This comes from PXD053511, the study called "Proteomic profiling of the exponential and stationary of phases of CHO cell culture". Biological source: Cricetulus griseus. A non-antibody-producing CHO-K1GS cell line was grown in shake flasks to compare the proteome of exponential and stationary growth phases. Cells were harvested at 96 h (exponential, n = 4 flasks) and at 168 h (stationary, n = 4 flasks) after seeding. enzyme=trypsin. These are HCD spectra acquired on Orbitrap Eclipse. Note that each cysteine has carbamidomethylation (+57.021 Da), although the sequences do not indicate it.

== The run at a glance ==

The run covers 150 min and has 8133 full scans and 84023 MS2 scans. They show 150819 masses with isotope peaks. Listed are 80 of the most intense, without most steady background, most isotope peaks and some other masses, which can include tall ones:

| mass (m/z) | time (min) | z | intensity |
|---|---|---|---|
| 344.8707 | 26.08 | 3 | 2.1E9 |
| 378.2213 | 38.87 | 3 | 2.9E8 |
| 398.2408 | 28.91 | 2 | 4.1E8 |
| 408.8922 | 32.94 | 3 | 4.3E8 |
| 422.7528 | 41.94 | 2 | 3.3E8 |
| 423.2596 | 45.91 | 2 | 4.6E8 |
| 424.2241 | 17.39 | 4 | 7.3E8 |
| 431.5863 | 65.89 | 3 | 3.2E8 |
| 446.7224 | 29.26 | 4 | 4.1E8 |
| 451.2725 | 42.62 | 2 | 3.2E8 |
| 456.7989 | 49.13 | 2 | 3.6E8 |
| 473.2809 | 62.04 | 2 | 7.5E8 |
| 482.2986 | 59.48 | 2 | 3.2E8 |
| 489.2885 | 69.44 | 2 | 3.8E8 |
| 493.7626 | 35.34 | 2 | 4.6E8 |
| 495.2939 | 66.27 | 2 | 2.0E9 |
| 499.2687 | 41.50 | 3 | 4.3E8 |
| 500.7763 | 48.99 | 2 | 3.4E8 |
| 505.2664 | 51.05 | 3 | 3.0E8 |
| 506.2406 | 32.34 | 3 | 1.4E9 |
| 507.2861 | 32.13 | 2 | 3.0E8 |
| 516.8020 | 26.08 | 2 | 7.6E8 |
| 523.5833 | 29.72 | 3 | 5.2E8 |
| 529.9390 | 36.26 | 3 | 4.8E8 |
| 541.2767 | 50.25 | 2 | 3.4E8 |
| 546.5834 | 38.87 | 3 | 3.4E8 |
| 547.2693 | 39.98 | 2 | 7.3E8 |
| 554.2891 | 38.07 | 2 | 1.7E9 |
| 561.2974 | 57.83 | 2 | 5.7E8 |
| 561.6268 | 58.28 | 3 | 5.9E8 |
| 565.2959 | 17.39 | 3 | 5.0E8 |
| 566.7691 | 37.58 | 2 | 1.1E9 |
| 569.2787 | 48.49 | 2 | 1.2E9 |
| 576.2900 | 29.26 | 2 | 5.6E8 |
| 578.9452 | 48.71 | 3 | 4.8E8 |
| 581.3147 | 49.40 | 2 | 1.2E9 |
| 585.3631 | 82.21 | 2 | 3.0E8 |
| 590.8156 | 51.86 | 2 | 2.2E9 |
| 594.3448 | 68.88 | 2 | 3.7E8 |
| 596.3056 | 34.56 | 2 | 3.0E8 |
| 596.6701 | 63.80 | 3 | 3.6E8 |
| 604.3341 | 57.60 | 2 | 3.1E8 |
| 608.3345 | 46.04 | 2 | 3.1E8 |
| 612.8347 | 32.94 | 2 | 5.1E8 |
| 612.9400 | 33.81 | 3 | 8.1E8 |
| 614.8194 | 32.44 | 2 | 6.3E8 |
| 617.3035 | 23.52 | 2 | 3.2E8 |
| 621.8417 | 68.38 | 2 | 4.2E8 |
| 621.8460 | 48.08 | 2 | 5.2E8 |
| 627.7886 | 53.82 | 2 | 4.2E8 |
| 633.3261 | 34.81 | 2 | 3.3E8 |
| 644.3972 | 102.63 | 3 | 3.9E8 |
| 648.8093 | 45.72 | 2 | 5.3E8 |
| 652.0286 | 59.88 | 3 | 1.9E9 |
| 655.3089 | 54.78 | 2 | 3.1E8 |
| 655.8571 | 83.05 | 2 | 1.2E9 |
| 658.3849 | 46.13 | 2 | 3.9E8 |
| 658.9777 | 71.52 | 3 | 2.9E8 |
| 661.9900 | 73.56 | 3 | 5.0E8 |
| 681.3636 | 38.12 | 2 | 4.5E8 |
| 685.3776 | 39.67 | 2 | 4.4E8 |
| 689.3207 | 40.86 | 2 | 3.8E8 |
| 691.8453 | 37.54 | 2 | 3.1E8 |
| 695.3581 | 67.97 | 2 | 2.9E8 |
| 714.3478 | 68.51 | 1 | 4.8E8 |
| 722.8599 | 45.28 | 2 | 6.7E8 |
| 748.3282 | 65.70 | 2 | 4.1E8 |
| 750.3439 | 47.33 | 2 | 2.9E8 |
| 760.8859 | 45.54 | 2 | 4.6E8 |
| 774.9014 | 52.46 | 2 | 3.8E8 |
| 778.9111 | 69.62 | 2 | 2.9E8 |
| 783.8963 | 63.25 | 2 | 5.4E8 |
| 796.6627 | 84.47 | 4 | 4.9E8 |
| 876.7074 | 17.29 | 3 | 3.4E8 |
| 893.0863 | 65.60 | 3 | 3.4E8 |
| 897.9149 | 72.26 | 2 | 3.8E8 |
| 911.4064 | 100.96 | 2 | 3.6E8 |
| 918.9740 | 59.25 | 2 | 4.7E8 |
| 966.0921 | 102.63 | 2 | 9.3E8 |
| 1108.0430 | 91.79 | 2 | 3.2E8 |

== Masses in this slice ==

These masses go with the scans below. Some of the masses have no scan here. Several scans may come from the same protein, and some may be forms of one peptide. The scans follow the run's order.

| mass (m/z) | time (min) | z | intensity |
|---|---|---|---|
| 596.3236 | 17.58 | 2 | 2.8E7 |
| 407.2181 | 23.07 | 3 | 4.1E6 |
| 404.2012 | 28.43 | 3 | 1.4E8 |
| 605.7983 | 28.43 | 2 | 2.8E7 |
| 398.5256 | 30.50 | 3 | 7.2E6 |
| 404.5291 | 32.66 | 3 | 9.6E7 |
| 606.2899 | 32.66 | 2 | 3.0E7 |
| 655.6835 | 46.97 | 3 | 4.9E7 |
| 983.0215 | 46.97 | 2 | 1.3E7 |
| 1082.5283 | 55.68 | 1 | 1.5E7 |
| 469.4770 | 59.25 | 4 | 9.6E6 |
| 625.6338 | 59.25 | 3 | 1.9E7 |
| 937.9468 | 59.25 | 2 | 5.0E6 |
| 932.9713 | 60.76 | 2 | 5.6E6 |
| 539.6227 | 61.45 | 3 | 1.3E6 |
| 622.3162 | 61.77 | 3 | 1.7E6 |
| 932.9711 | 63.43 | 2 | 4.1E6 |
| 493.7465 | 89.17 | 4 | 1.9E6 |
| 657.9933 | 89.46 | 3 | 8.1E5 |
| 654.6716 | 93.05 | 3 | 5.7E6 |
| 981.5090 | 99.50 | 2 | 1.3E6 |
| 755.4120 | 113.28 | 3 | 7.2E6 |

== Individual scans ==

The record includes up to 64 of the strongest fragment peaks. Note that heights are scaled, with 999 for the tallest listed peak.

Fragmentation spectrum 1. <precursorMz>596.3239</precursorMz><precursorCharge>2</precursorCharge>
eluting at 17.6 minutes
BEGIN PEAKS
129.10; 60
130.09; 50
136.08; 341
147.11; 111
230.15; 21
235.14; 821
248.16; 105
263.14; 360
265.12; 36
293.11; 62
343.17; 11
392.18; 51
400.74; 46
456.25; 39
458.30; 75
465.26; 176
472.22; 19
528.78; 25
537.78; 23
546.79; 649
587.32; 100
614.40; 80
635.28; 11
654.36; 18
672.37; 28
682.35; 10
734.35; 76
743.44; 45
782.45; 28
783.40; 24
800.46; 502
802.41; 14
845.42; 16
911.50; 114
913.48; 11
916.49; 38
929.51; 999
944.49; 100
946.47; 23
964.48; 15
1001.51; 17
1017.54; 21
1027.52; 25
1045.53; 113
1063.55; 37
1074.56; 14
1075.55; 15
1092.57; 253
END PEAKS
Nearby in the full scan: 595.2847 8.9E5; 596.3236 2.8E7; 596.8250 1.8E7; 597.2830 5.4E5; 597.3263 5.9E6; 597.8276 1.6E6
Candidate: VYEGERPLTK (confident, 99%)
Source protein: Endoplasmic reticulum chaperone BiP (HSPA5, G3I8R9)
Assigned peaks: 129.10 y1-H2O | 130.09 y1-NH3 | 136.08 imm(Y) | 147.11 y1 | 230.15 y2-H2O | 235.14 a2 | 248.16 y2 | 263.14 b2 | 265.12 internal YE-CO | 293.11 internal YE | 343.17 internal GER | 392.18 b3 | 400.74 y7^2 | 456.25 y8-H2O^2 | 458.30 y4 | 465.26 y8^2 | 472.22 internal EGER | 537.78 y9-H2O^2 | 546.79 y9^2 | 587.32 parent-H2O^2 | 614.40 y5 | 734.35 b6 | 743.44 y6 | 782.45 y7-H2O | 800.46 y7 | 911.50 y8-H2O | 916.49 a8 | 929.51 y8 | 944.49 b8 | 1017.54 a9 | 1027.52 b9-H2O | 1045.53 b9 | 1074.56 y9-H2O | 1075.55 y9-NH3 | 1092.57 y9

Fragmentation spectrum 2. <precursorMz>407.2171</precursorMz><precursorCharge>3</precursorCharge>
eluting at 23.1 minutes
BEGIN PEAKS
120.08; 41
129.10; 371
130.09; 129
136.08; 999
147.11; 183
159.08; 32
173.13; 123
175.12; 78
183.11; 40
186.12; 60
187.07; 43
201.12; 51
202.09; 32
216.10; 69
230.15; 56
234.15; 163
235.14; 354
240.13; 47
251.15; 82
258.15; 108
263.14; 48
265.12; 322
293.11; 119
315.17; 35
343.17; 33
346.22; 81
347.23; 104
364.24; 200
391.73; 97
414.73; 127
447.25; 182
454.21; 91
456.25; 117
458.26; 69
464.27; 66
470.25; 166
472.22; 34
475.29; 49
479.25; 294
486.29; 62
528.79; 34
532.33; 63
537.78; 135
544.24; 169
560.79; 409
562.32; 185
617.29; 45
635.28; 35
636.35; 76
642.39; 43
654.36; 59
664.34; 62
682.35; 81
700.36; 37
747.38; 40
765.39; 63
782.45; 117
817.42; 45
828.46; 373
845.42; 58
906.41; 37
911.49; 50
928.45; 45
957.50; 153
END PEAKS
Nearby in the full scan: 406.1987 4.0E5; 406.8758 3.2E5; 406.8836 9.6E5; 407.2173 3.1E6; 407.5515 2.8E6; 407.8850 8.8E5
Compared with scan 1, this peptide measures about 28.00 Da heavier. Recurring here: that scan's b2 and y1. Moved by the same mass, divided by the ion's charge: scan 1's y4 to 486.29, y5 to 642.39, y7 to 828.46, y7^2 to 414.73, y8 to 957.50.
Candidate: VYEGERPLT[Formyl]K (fairly confident, 85%) or other (doubtful, 15%)
Source protein: Endoplasmic reticulum chaperone BiP (HSPA5, G3I8R9)
Assigned peaks: 129.10 y1-H2O | 130.09 y1-NH3 | 136.08 imm(Y) | 147.11 y1 | 159.08 internal EG-CO | 187.07 internal EG | 235.14 a2 | 258.15 y2-H2O | 263.14 b2 | 265.12 internal YE-CO | 293.11 internal YE | 343.17 internal GER | 414.73 y7^2 | 470.25 y8-H2O^2 | 472.22 internal EGER | 479.25 y8^2 | 486.29 y4 | 560.79 y9^2 | 642.39 y5 | 828.46 y7 | 957.50 y8

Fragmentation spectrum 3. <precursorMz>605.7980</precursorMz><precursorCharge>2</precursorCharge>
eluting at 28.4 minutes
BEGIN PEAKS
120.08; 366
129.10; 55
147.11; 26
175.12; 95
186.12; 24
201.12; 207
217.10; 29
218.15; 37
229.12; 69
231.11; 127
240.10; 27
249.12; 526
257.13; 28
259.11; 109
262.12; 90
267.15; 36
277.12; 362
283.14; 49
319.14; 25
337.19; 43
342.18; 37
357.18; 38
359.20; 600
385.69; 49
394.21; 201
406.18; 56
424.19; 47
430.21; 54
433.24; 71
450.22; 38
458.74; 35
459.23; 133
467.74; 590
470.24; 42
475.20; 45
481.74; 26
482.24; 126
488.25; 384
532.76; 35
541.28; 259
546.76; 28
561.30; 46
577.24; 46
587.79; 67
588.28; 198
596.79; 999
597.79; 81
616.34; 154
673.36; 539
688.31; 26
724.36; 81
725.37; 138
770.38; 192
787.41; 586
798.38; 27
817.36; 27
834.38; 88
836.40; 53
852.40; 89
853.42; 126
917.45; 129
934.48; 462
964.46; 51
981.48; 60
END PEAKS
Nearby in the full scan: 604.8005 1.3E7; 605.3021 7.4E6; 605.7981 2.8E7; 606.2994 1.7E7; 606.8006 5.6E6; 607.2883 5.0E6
Candidate: EFFNGKEPSR (confident, 99%)
Source protein: Endoplasmic reticulum chaperone BiP (HSPA5, G3I8R9)
Assigned peaks: 120.08 imm(F) | 175.12 y1 | 186.12 internal GK | 249.12 a2 | 259.11 b2-H2O | 262.12 internal FN | 277.12 b2 | 319.14 internal FNG | 337.19 y6^2 | 342.18 y3-NH3 | 359.20 y3 | 385.69 y7-NH3^2 | 394.21 y7^2 | 406.18 b3-H2O | 424.19 b3 | 458.74 y8-H2O^2 | 459.23 y8-NH3^2 | 467.74 y8^2 | 470.24 y4-H2O | 488.25 y4 | 532.76 y9-NH3^2 | 541.28 y9^2 | 577.24 b5-H2O | 596.79 parent-H2O^2 | 616.34 y5 | 673.36 y6 | 770.38 y7-NH3 | 787.41 y7 | 834.38 b7-H2O | 852.40 b7 | 917.45 y8-NH3 | 934.48 y8
Looks chimeric with: DLQQYQSQAK/2 at m/z 604.80, with 147.11 y1 | 218.15 y2 | 229.12 b2 | 357.18 b3 | 433.24 y4 | 561.30 y5 | 724.36 y6

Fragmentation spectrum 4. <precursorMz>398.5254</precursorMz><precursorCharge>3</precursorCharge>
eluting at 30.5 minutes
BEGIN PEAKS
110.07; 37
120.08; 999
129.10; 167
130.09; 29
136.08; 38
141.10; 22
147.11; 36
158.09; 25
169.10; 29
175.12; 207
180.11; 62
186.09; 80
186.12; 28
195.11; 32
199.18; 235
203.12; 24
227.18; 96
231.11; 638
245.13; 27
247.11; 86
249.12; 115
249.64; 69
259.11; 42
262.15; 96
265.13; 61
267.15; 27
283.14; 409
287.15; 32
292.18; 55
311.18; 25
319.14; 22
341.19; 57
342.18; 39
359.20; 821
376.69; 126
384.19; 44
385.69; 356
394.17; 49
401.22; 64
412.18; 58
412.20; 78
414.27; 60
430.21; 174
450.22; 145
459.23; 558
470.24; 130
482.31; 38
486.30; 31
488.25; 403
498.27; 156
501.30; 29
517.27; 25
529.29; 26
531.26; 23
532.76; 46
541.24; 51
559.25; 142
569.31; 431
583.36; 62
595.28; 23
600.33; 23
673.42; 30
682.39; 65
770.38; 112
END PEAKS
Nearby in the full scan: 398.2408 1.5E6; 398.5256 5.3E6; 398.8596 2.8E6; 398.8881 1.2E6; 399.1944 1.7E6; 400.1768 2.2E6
Against scan 3, this peptide measures about 17.03 Da lighter. Shared peaks include that scan's y1, y3 and y4. Shifted by that mass, divided by the ion's charge: scan 3's y7 to 770.38, y7^2 to 385.69, y8^2 to 459.23, y9^2 to 532.76.
Candidate: EFFN[Ammonia-loss]GKEPSR (leaning, 75%) or other (doubtful, 25%)
Source protein: Endoplasmic reticulum chaperone BiP (HSPA5, G3I8R9), if the peptide is right
Assigned peaks: 120.08 imm(F) | 158.09 y1-NH3 | 175.12 y1 | 180.11 y3^2 | 186.12 internal GK | 245.13 y2-NH3 | 249.12 a2 | 259.11 b2-H2O | 262.15 y2 | 283.14 internal N[Ammonia-loss]GK | 341.19 y3-H2O | 342.18 y3-NH3 | 359.20 y3 | 376.69 y7-H2O^2 | 385.69 y7^2 | 412.18 internal N[Ammonia-loss]GKE | 430.21 internal FN[Ammonia-loss]GK | 450.22 y8-H2O^2 | 459.23 y8^2 | 470.24 y4-H2O | 488.25 y4 | 532.76 y9^2 | 770.38 y7

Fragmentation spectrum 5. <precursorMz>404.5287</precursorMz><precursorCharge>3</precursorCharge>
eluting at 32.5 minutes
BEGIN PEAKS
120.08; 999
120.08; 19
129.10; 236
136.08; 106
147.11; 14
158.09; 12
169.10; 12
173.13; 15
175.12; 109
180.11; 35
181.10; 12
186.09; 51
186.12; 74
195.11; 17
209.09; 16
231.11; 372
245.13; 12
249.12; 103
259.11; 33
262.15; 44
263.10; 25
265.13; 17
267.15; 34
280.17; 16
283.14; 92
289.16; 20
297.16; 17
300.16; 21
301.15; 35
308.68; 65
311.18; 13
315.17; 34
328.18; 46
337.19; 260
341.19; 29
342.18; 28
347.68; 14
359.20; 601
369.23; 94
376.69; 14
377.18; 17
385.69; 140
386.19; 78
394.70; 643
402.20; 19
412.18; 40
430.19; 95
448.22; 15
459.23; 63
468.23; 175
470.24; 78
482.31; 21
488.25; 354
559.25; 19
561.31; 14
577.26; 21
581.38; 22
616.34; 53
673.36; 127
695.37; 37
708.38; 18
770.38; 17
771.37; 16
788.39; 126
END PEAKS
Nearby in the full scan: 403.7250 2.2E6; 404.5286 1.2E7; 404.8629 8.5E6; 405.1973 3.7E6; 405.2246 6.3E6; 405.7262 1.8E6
Compared with scan 3, the neutral mass is about 0.98 Da heavier. Shared peaks include that scan's y1, y3, y4, y5, y6 and y6^2. Moved by the same mass, divided by the ion's charge: scan 3's y7 to 788.39, y7^2 to 394.70, y8^2 to 468.23.
Candidate: EFFN[Deamidated]GKEPSR (confident, 99%)
Source protein: Endoplasmic reticulum chaperone BiP (HSPA5, G3I8R9)
Assigned peaks: 120.08 imm(F) | 158.09 y1-NH3 | 175.12 y1 | 180.11 y3^2 | 186.12 internal GK | 245.13 y2-NH3 | 249.12 a2 | 259.11 b2-H2O | 262.15 y2 | 263.10 internal FN[Deamidated] | 297.16 internal GKE-H2O | 300.16 y5-NH3^2 | 301.15 internal N[Deamidated]GK | 308.68 y5^2 | 315.17 internal GKE | 328.18 y6-H2O^2 | 337.19 y6^2 | 341.19 y3-H2O | 342.18 y3-NH3 | 359.20 y3 | 385.69 y7-H2O^2 | 386.19 y7-NH3^2 | 394.70 y7^2 | 430.19 internal N[Deamidated]GKE | 448.22 internal FN[Deamidated]GK | 459.23 y8-H2O^2 | 468.23 y8^2 | 470.24 y4-H2O | 488.25 y4 | 616.34 y5 | 673.36 y6 | 770.38 y7-H2O | 771.37 y7-NH3 | 788.39 y7

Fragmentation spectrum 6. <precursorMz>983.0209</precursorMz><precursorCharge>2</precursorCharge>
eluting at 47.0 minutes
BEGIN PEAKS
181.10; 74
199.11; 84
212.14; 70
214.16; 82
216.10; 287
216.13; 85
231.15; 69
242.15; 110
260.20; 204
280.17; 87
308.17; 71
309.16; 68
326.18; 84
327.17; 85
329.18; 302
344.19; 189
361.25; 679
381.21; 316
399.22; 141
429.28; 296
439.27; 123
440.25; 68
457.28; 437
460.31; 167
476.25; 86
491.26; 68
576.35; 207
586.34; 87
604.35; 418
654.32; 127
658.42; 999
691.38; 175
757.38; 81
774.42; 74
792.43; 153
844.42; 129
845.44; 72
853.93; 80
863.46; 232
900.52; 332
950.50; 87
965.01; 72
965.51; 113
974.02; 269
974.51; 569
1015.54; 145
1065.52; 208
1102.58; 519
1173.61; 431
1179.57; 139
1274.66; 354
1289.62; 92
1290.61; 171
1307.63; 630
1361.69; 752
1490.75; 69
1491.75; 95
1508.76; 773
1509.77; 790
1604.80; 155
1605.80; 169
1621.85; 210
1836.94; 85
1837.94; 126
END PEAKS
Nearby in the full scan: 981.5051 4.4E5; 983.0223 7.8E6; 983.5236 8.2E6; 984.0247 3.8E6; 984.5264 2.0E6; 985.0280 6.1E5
Candidate: KSQIFSTASDNQPTVTIK (confident, 99%)
Source protein: Endoplasmic reticulum chaperone BiP (HSPA5, G3I8R9)
Assigned peaks: 199.11 b2-NH3 | 214.16 internal QI-CO | 216.10 internal SQ | 216.13 b2 | 242.15 internal QI | 260.20 y2 | 326.18 b3-H2O | 327.17 b3-NH3 | 329.18 internal SQI | 344.19 b3 | 361.25 y3 | 399.22 internal PTVT | 429.28 a4 | 439.27 b4-H2O | 440.25 b4-NH3 | 457.28 b4 | 460.31 y4 | 476.25 internal SQIF | 576.35 a5 | 586.34 b5-H2O | 604.35 b5 | 654.32 b12^2 | 658.42 y6 | 691.38 b6 | 774.42 b7-H2O | 792.43 b7 | 844.42 b16-H2O^2 | 863.46 b8 | 900.52 y8 | 950.50 b9 | 974.02 parent-H2O^2 | 974.51 parent-NH3^2 | 1015.54 y9 | 1065.52 b10 | 1102.58 y10 | 1173.61 y11 | 1179.57 b11 | 1274.66 y12 | 1289.62 b12-H2O | 1290.61 b12-NH3 | 1307.63 b12 | 1361.69 y13 | 1490.75 y14-H2O | 1491.75 y14-NH3 | 1508.76 y14 | 1509.77 y14 iso1 | 1604.80 b15 | 1605.80 b15 iso1 | 1621.85 y15 | 1836.94 y17 | 1837.94 y17 iso1

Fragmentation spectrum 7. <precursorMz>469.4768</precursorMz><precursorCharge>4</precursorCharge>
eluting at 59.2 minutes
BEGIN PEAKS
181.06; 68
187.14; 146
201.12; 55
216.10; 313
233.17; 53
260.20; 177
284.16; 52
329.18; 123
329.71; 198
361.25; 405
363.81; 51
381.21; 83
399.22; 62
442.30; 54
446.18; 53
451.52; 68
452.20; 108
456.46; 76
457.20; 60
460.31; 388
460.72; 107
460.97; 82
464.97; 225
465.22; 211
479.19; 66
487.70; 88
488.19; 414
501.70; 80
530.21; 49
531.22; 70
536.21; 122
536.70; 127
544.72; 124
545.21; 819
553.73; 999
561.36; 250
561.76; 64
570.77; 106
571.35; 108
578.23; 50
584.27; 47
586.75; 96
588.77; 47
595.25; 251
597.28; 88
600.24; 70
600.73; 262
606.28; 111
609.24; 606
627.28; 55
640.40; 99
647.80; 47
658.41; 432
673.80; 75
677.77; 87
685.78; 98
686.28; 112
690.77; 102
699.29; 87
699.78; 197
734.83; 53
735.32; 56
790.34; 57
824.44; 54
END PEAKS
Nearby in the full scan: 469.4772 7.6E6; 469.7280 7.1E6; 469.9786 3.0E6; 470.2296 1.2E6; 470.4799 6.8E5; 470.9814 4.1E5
Compared with scan 6, the neutral mass is about 90.15 Da lighter. Recurring here: that scan's y2, y3, y4 and y6.
Candidate: SQIFSTASDNQPTVTIK + a calcium ion in place of two protons (+37.947 Da) (site open) (fairly confident, 90%)
Source protein: Endoplasmic reticulum chaperone BiP (HSPA5, G3I8R9)
Assigned peaks: 216.10 b2 | 260.20 y2 | 329.18 b3 | 329.71 y6^2 | 361.25 y3 | 399.22 internal PTVT | 442.30 y4-H2O | 460.31 y4 | 464.97 parent-H2O^4 | 465.22 parent-NH3^4 | 561.36 y5 | 561.76 y10-H2O^2 | 570.77 y10^2 | 597.28 y11-H2O^2 | 606.28 y11^2 | 640.40 y6-H2O | 647.80 y12-H2O^2 | 658.41 y6

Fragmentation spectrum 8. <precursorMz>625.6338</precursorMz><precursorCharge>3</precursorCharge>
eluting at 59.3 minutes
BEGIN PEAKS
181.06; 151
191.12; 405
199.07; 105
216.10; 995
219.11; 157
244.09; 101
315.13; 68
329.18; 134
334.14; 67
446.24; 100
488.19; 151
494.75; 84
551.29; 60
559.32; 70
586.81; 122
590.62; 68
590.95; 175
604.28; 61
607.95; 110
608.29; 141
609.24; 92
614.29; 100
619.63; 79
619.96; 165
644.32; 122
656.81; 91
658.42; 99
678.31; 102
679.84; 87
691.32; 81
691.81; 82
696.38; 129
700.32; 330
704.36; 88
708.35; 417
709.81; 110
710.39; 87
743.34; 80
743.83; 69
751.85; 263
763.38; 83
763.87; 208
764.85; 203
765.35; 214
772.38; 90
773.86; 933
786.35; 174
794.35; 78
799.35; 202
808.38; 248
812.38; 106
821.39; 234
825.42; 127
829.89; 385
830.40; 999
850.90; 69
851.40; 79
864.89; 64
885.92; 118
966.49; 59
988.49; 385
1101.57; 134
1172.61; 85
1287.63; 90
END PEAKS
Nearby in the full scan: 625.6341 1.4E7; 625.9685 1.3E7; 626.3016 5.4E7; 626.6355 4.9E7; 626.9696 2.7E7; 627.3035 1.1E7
Candidate: SQIFSTASDNQPTVTIK with a calcium ion in place of two protons (+37.947 Da); the site is not settled (tentative, 40%) or other (tentative, 60%)
Source protein: Endoplasmic reticulum chaperone BiP (HSPA5, G3I8R9), if the peptide is right
Assigned peaks: 199.07 b2-NH3 | 216.10 b2 | 329.18 b3 | 619.63 parent-H2O^3 | 619.96 parent-NH3^3 | 656.81 y12^2 | 658.42 y6 | 691.32 y13-H2O^2 | 691.81 y13-NH3^2 | 700.32 y13^2 | 764.85 y14-H2O^2 | 765.35 y14-NH3^2 | 773.86 y14^2 | 821.39 y15-H2O^2 | 830.40 y15^2 | 885.92 y16-NH3^2

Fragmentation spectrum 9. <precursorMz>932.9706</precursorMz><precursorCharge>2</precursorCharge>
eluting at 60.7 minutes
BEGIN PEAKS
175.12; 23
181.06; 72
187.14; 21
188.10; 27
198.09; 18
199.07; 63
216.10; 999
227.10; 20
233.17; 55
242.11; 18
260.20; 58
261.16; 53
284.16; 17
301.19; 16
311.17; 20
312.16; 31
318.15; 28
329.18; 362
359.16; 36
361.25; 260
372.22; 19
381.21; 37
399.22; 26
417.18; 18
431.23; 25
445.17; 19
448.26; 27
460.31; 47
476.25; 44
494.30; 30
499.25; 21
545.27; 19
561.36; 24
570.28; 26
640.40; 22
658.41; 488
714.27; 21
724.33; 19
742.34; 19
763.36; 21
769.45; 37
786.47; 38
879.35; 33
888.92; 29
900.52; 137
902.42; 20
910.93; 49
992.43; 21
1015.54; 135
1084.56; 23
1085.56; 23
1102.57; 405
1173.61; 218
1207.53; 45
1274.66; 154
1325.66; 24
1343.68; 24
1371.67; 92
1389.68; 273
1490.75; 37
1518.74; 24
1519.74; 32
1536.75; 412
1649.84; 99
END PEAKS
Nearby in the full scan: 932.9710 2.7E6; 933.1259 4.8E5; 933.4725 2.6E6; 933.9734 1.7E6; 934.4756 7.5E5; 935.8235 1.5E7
Against scan 7, this peptide measures about 9.95 Da lighter. The peaks in common include that scan's b2, b3, y2, y3, y4, y5 and y6.
Candidate: SQIFS[Formyl]TASDNQPTVTIK (fairly confident, 85%) or SQIFST[Formyl]ASDNQPTVTIK (doubtful, 5%)
Positional isomers that this scan does not fully resolve.
Source protein: Endoplasmic reticulum chaperone BiP (HSPA5, G3I8R9)
Assigned peaks under the best match: 188.10 a2 | 198.09 b2-H2O | 199.07 b2-NH3 | 216.10 b2 | 233.17 internal IF-CO | 260.20 y2 | 261.16 internal IF | 301.19 a3 | 311.17 b3-H2O | 312.16 b3-NH3 | 329.18 b3 | 361.25 y3 | 399.22 internal PTVT | 445.17 internal SDNQ | 448.26 a4 | 460.31 y4 | 476.25 b4 | 561.36 y5 | 640.40 y6-H2O | 658.41 y6 | 763.36 b7 | 769.45 y7-NH3 | 786.47 y7 | 900.52 y8 | 1015.54 y9 | 1084.56 y10-H2O | 1085.56 y10-NH3 | 1102.57 y10 | 1173.61 y11 | 1207.53 b11 | 1274.66 y12 | 1371.67 y13-H2O | 1389.68 y13 | 1518.74 y14-H2O | 1519.74 y14-NH3 | 1536.75 y14 | 1649.84 y15

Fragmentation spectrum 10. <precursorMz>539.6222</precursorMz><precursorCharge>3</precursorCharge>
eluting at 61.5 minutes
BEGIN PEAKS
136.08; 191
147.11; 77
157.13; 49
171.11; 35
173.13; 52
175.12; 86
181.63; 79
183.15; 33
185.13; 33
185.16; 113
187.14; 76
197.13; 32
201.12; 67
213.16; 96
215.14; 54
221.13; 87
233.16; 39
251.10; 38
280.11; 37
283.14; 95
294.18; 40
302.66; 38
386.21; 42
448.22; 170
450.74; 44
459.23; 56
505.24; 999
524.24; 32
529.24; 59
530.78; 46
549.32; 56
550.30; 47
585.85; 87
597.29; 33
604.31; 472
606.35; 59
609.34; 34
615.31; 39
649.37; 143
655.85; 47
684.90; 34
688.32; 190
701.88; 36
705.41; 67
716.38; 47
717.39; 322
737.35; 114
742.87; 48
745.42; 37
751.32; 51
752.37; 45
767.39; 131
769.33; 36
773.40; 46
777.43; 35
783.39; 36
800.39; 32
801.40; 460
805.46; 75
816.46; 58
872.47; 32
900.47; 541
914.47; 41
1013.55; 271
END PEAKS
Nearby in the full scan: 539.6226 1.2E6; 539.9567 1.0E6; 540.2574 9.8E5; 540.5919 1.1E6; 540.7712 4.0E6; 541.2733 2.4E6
Candidate: KSDIDEIVLVGGS[Formyl]TR (tentative, 55%) or KSDIDEIVLVGGST[Formyl]R (doubtful, 30%)
Positional isomers that this scan does not fully resolve.
Source protein: Endoplasmic reticulum chaperone BiP (HSPA5, G3I8R9)
Assigned peaks under the best match: 175.12 y1 | 185.16 internal IV-CO | 213.16 internal IV | 302.66 y6^2 | 448.22 y4 | 450.74 b8^2 | 505.24 y5 | 604.31 y6 | 688.32 b6 | 717.39 y7 | 773.40 a7 | 783.39 b7-H2O | 801.40 b7 | 816.46 y8 | 872.47 a8 | 900.47 b8 | 1013.55 b9

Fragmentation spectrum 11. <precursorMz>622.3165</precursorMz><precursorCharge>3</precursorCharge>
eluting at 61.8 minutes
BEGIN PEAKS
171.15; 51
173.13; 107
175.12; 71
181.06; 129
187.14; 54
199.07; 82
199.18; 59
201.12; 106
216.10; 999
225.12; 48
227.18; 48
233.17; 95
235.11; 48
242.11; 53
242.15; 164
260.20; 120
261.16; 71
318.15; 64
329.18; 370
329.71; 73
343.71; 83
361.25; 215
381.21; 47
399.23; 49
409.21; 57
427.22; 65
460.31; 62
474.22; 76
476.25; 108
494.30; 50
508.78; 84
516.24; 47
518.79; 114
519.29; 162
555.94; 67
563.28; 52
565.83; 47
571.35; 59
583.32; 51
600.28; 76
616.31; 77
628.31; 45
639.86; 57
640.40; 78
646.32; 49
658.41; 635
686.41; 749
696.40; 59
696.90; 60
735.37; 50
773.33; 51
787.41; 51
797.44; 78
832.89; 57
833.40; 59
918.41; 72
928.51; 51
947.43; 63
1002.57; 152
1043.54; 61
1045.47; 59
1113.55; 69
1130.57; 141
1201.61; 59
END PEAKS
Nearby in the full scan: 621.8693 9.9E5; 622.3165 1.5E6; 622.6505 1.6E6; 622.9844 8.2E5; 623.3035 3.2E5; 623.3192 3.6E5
Candidate: no reliable match

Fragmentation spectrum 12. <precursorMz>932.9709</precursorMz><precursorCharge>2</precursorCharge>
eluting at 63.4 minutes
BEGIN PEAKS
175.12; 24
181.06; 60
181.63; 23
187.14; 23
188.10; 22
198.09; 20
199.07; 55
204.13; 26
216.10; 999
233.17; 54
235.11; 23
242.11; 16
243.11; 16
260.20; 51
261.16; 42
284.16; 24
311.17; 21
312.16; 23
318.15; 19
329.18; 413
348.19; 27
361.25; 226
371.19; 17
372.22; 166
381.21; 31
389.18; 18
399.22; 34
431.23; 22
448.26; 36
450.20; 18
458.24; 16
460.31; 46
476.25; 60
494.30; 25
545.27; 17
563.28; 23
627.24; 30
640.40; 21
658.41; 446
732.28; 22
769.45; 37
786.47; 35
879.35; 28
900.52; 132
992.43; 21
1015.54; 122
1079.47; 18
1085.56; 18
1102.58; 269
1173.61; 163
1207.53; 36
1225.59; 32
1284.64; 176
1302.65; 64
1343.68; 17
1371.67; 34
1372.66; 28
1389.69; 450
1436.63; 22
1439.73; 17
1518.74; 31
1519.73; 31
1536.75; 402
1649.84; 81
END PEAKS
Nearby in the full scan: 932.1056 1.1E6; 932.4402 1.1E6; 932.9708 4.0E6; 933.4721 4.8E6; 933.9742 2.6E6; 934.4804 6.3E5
The same precursor as scan 9, but 3 min later. A modification may sit on another residue here, which would move the fragments between the two sites. The peaks in common include scan 9's y7, y8, y9, y10, y11, y13, y14 and y15.
Candidate: SQIFST[Formyl]ASDNQPTVTIK (fairly confident, 90%)
Source protein: Endoplasmic reticulum chaperone BiP (HSPA5, G3I8R9)
Assigned peaks: 188.10 a2 | 198.09 b2-H2O | 199.07 b2-NH3 | 216.10 b2 | 233.17 internal IF-CO | 235.11 internal FS | 243.11 internal NQ | 260.20 y2 | 261.16 internal IF | 311.17 b3-H2O | 312.16 b3-NH3 | 329.18 b3 | 348.19 internal IFS | 361.25 y3 | 399.22 internal PTVT | 448.26 a4 | 458.24 b4-H2O | 460.31 y4 | 476.25 b4 | 545.27 b5-H2O | 563.28 b5 | 640.40 y6-H2O | 658.41 y6 | 769.45 y7-NH3 | 786.47 y7 | 900.52 y8 | 1015.54 y9 | 1079.47 b10 | 1102.58 y10 | 1173.61 y11 | 1207.53 b11 | 1284.64 y12-H2O | 1302.65 y12 | 1371.67 y13-H2O | 1372.66 y13-NH3 | 1389.69 y13 | 1518.74 y14-H2O | 1519.73 y14-NH3 | 1536.75 y14 | 1649.84 y15

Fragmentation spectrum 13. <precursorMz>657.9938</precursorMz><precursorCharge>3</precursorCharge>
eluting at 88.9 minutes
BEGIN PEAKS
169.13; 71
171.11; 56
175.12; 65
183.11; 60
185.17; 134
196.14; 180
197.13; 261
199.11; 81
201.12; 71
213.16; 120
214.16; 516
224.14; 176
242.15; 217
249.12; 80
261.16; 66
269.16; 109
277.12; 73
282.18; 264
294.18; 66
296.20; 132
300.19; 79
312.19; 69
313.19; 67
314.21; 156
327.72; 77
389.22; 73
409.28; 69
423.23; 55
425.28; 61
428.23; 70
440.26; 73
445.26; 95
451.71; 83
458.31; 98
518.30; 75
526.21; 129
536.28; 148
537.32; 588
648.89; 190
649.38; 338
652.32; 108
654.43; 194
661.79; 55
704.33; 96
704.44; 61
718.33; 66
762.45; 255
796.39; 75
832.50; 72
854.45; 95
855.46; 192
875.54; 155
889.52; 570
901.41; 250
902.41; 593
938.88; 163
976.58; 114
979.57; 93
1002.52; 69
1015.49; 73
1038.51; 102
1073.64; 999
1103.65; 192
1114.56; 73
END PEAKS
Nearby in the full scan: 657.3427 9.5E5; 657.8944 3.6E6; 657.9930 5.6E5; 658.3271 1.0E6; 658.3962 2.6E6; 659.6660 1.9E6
Candidate: DNHLLGTFDLTGIPPAPR and a calcium ion in place of two protons (+37.947 Da), position not fixed by the fragments (tentative, 40%) or other (tentative, 60%)
Source protein: Endoplasmic reticulum chaperone BiP (HSPA5, G3I8R9), if the peptide is right
Assigned peaks: 175.12 y1 | 269.16 y5^2 | 440.26 y4 | 526.21 b9^2 | 537.32 y5 | 652.32 parent-NH3^3 | 661.79 b12^2 | 718.33 b13^2

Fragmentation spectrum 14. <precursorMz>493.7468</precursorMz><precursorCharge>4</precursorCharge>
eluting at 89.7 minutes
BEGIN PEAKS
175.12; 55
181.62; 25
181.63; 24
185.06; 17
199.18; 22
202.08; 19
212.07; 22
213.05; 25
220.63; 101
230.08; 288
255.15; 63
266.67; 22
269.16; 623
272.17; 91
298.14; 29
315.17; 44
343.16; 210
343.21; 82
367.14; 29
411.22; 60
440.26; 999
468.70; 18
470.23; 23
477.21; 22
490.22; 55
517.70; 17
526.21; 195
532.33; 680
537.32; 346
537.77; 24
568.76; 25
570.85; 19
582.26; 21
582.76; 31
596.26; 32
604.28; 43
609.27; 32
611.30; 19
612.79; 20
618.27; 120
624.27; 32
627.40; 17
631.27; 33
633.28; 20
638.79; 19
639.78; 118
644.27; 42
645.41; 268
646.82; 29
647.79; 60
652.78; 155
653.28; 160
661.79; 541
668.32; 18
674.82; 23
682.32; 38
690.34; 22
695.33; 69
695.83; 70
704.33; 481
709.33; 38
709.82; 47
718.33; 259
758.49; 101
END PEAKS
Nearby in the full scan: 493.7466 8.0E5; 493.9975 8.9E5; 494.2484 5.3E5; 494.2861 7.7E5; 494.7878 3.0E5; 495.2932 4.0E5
Candidate: DNHLLGTFDLTGIPPAPR, carrying a calcium ion in place of two protons (+37.947 Da) at an undetermined site (fairly confident, 90%)
Source protein: Endoplasmic reticulum chaperone BiP (HSPA5, G3I8R9)
Assigned peaks: 175.12 y1 | 202.08 a2 | 212.07 b2-H2O | 213.05 b2-NH3 | 220.63 y4^2 | 230.08 b2 | 255.15 y2-NH3 | 269.16 y5^2 | 272.17 y2 | 343.21 y3 | 367.14 b3 | 440.26 y4 | 517.70 b9-NH3^2 | 526.21 b9^2 | 537.32 y5 | 537.77 y10^2 | 582.76 b10^2 | 611.30 y11^2 | 624.27 b11-H2O^2 | 633.28 b11^2 | 652.78 b12-H2O^2 | 653.28 b12-NH3^2 | 661.79 b12^2 | 690.34 y13^2 | 709.33 b13-H2O^2 | 709.82 b13-NH3^2 | 718.33 b13^2

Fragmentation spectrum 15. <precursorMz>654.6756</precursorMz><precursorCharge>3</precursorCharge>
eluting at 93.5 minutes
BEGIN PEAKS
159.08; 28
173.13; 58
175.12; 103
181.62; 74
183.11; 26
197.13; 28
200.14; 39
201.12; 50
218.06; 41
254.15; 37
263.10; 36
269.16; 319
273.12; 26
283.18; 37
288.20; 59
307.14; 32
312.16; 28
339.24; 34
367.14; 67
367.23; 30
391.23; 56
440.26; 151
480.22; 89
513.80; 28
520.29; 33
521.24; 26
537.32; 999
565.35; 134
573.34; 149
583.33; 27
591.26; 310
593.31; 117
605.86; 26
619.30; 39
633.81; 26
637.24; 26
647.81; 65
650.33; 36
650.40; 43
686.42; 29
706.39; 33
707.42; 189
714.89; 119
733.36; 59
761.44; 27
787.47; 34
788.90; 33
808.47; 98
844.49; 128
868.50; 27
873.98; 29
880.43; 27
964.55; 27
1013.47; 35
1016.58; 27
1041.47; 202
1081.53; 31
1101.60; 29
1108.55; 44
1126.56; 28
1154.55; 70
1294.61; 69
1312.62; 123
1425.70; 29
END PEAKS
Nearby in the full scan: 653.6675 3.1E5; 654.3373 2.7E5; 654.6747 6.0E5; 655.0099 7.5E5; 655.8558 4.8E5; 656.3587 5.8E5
Candidate: no reliable match

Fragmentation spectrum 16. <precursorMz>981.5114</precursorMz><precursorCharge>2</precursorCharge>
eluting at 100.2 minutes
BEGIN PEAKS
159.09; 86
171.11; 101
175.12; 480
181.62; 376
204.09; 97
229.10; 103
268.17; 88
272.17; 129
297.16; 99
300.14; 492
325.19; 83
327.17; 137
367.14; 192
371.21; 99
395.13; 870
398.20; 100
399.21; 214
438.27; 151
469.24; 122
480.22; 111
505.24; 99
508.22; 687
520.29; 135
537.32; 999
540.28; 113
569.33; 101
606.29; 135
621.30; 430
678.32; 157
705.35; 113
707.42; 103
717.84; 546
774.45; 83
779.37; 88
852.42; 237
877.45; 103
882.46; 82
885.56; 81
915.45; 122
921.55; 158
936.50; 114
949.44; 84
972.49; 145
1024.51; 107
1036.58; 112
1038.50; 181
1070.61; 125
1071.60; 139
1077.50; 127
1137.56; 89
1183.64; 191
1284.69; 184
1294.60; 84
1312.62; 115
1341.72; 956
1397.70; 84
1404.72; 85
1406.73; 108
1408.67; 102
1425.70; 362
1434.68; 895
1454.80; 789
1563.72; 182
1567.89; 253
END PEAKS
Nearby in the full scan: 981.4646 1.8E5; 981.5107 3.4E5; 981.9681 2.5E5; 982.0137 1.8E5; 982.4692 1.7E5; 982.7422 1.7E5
Compared with scan 14, the neutral mass is about 9.95 Da lighter. The peaks in common include that scan's y1, y2 and y5.
Candidate: [Formyl]-DNHLLGTFDLTGIPPAPR (fairly confident, 85%) or other (doubtful, 15%)
Source protein: Endoplasmic reticulum chaperone BiP (HSPA5, G3I8R9)
Assigned peaks: 171.11 internal LG | 175.12 y1 | 268.17 internal GIP | 272.17 y2 | 367.14 a3 | 395.13 b3 | 480.22 a4 | 508.22 b4 | 520.29 y5-NH3 | 537.32 y5 | 621.30 b5 | 678.32 b6 | 707.42 y7 | 779.37 b7 | 921.55 y9 | 972.49 parent-H2O^2 | 1036.58 y10 | 1183.64 y11 | 1284.69 y12 | 1294.60 b12-H2O | 1312.62 b12 | 1341.72 y13 | 1397.70 a13 | 1408.67 b13-NH3 | 1425.70 b13 | 1454.80 y14 | 1567.89 y15

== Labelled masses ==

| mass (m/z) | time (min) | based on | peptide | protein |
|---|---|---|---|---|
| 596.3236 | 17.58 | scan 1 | VYEGERPLTK | HSPA5 |
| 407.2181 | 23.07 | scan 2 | VYEGERPLT[Formyl]K | HSPA5 |
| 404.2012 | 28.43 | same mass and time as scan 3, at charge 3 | EFFNGKEPSR | HSPA5 |
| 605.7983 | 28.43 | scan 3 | EFFNGKEPSR | HSPA5 |
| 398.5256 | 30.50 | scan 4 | EFFN[Ammonia-loss]GKEPSR (uncertain) | HSPA5, if the peptide is right |
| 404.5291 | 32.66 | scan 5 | EFFN[Deamidated]GKEPSR | HSPA5 |
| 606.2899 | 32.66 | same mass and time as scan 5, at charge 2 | EFFN[Deamidated]GKEPSR | HSPA5 |
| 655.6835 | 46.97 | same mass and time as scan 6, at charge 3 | KSQIFSTASDNQPTVTIK | HSPA5 |
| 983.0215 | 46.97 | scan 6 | KSQIFSTASDNQPTVTIK | HSPA5 |
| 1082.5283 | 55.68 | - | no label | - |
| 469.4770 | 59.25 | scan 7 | SQIFSTASDNQPTVTIK with a calcium ion in place of two protons (+37.947 Da) (unlocalised) | HSPA5 |
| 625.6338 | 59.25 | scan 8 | SQIFSTASDNQPTVTIK, carrying a calcium ion in place of two protons (+37.947 Da) at an undetermined site (only a guess) | HSPA5, if the peptide is right |
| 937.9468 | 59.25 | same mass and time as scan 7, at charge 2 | SQIFSTASDNQPTVTIK with a calcium ion in place of two protons (+37.947 Da); the site is not settled | HSPA5 |
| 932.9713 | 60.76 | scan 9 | SQIFS[Formyl]TASDNQPTVTIK (site uncertain) | HSPA5 |
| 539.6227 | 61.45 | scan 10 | KSDIDEIVLVGGS[Formyl]TR (site uncertain) | HSPA5 |
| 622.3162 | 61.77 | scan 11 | no label | - |
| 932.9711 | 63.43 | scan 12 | SQIFST[Formyl]ASDNQPTVTIK | HSPA5 |
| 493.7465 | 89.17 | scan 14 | DNHLLGTFDLTGIPPAPR plus a calcium ion in place of two protons (+37.947 Da), site not determined | HSPA5 |
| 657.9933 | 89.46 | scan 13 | DNHLLGTFDLTGIPPAPR + a calcium ion in place of two protons (+37.947 Da) (site open) (only a guess) | HSPA5, if the peptide is right |
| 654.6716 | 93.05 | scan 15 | no label | - |
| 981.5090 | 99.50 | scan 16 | [Formyl]-DNHLLGTFDLTGIPPAPR | HSPA5 |
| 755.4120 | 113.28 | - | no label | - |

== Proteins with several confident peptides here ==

- Scans 1, 2, 3, 5, 6, 7, 9, 10, 12, 14 and 16: 6 peptides of Endoplasmic reticulum chaperone BiP (HSPA5, G3I8R9). These scans cover residues 353-367, 377-386 and 447-492 of its 654 residues. Scans 4, 8 and 13 may belong here too.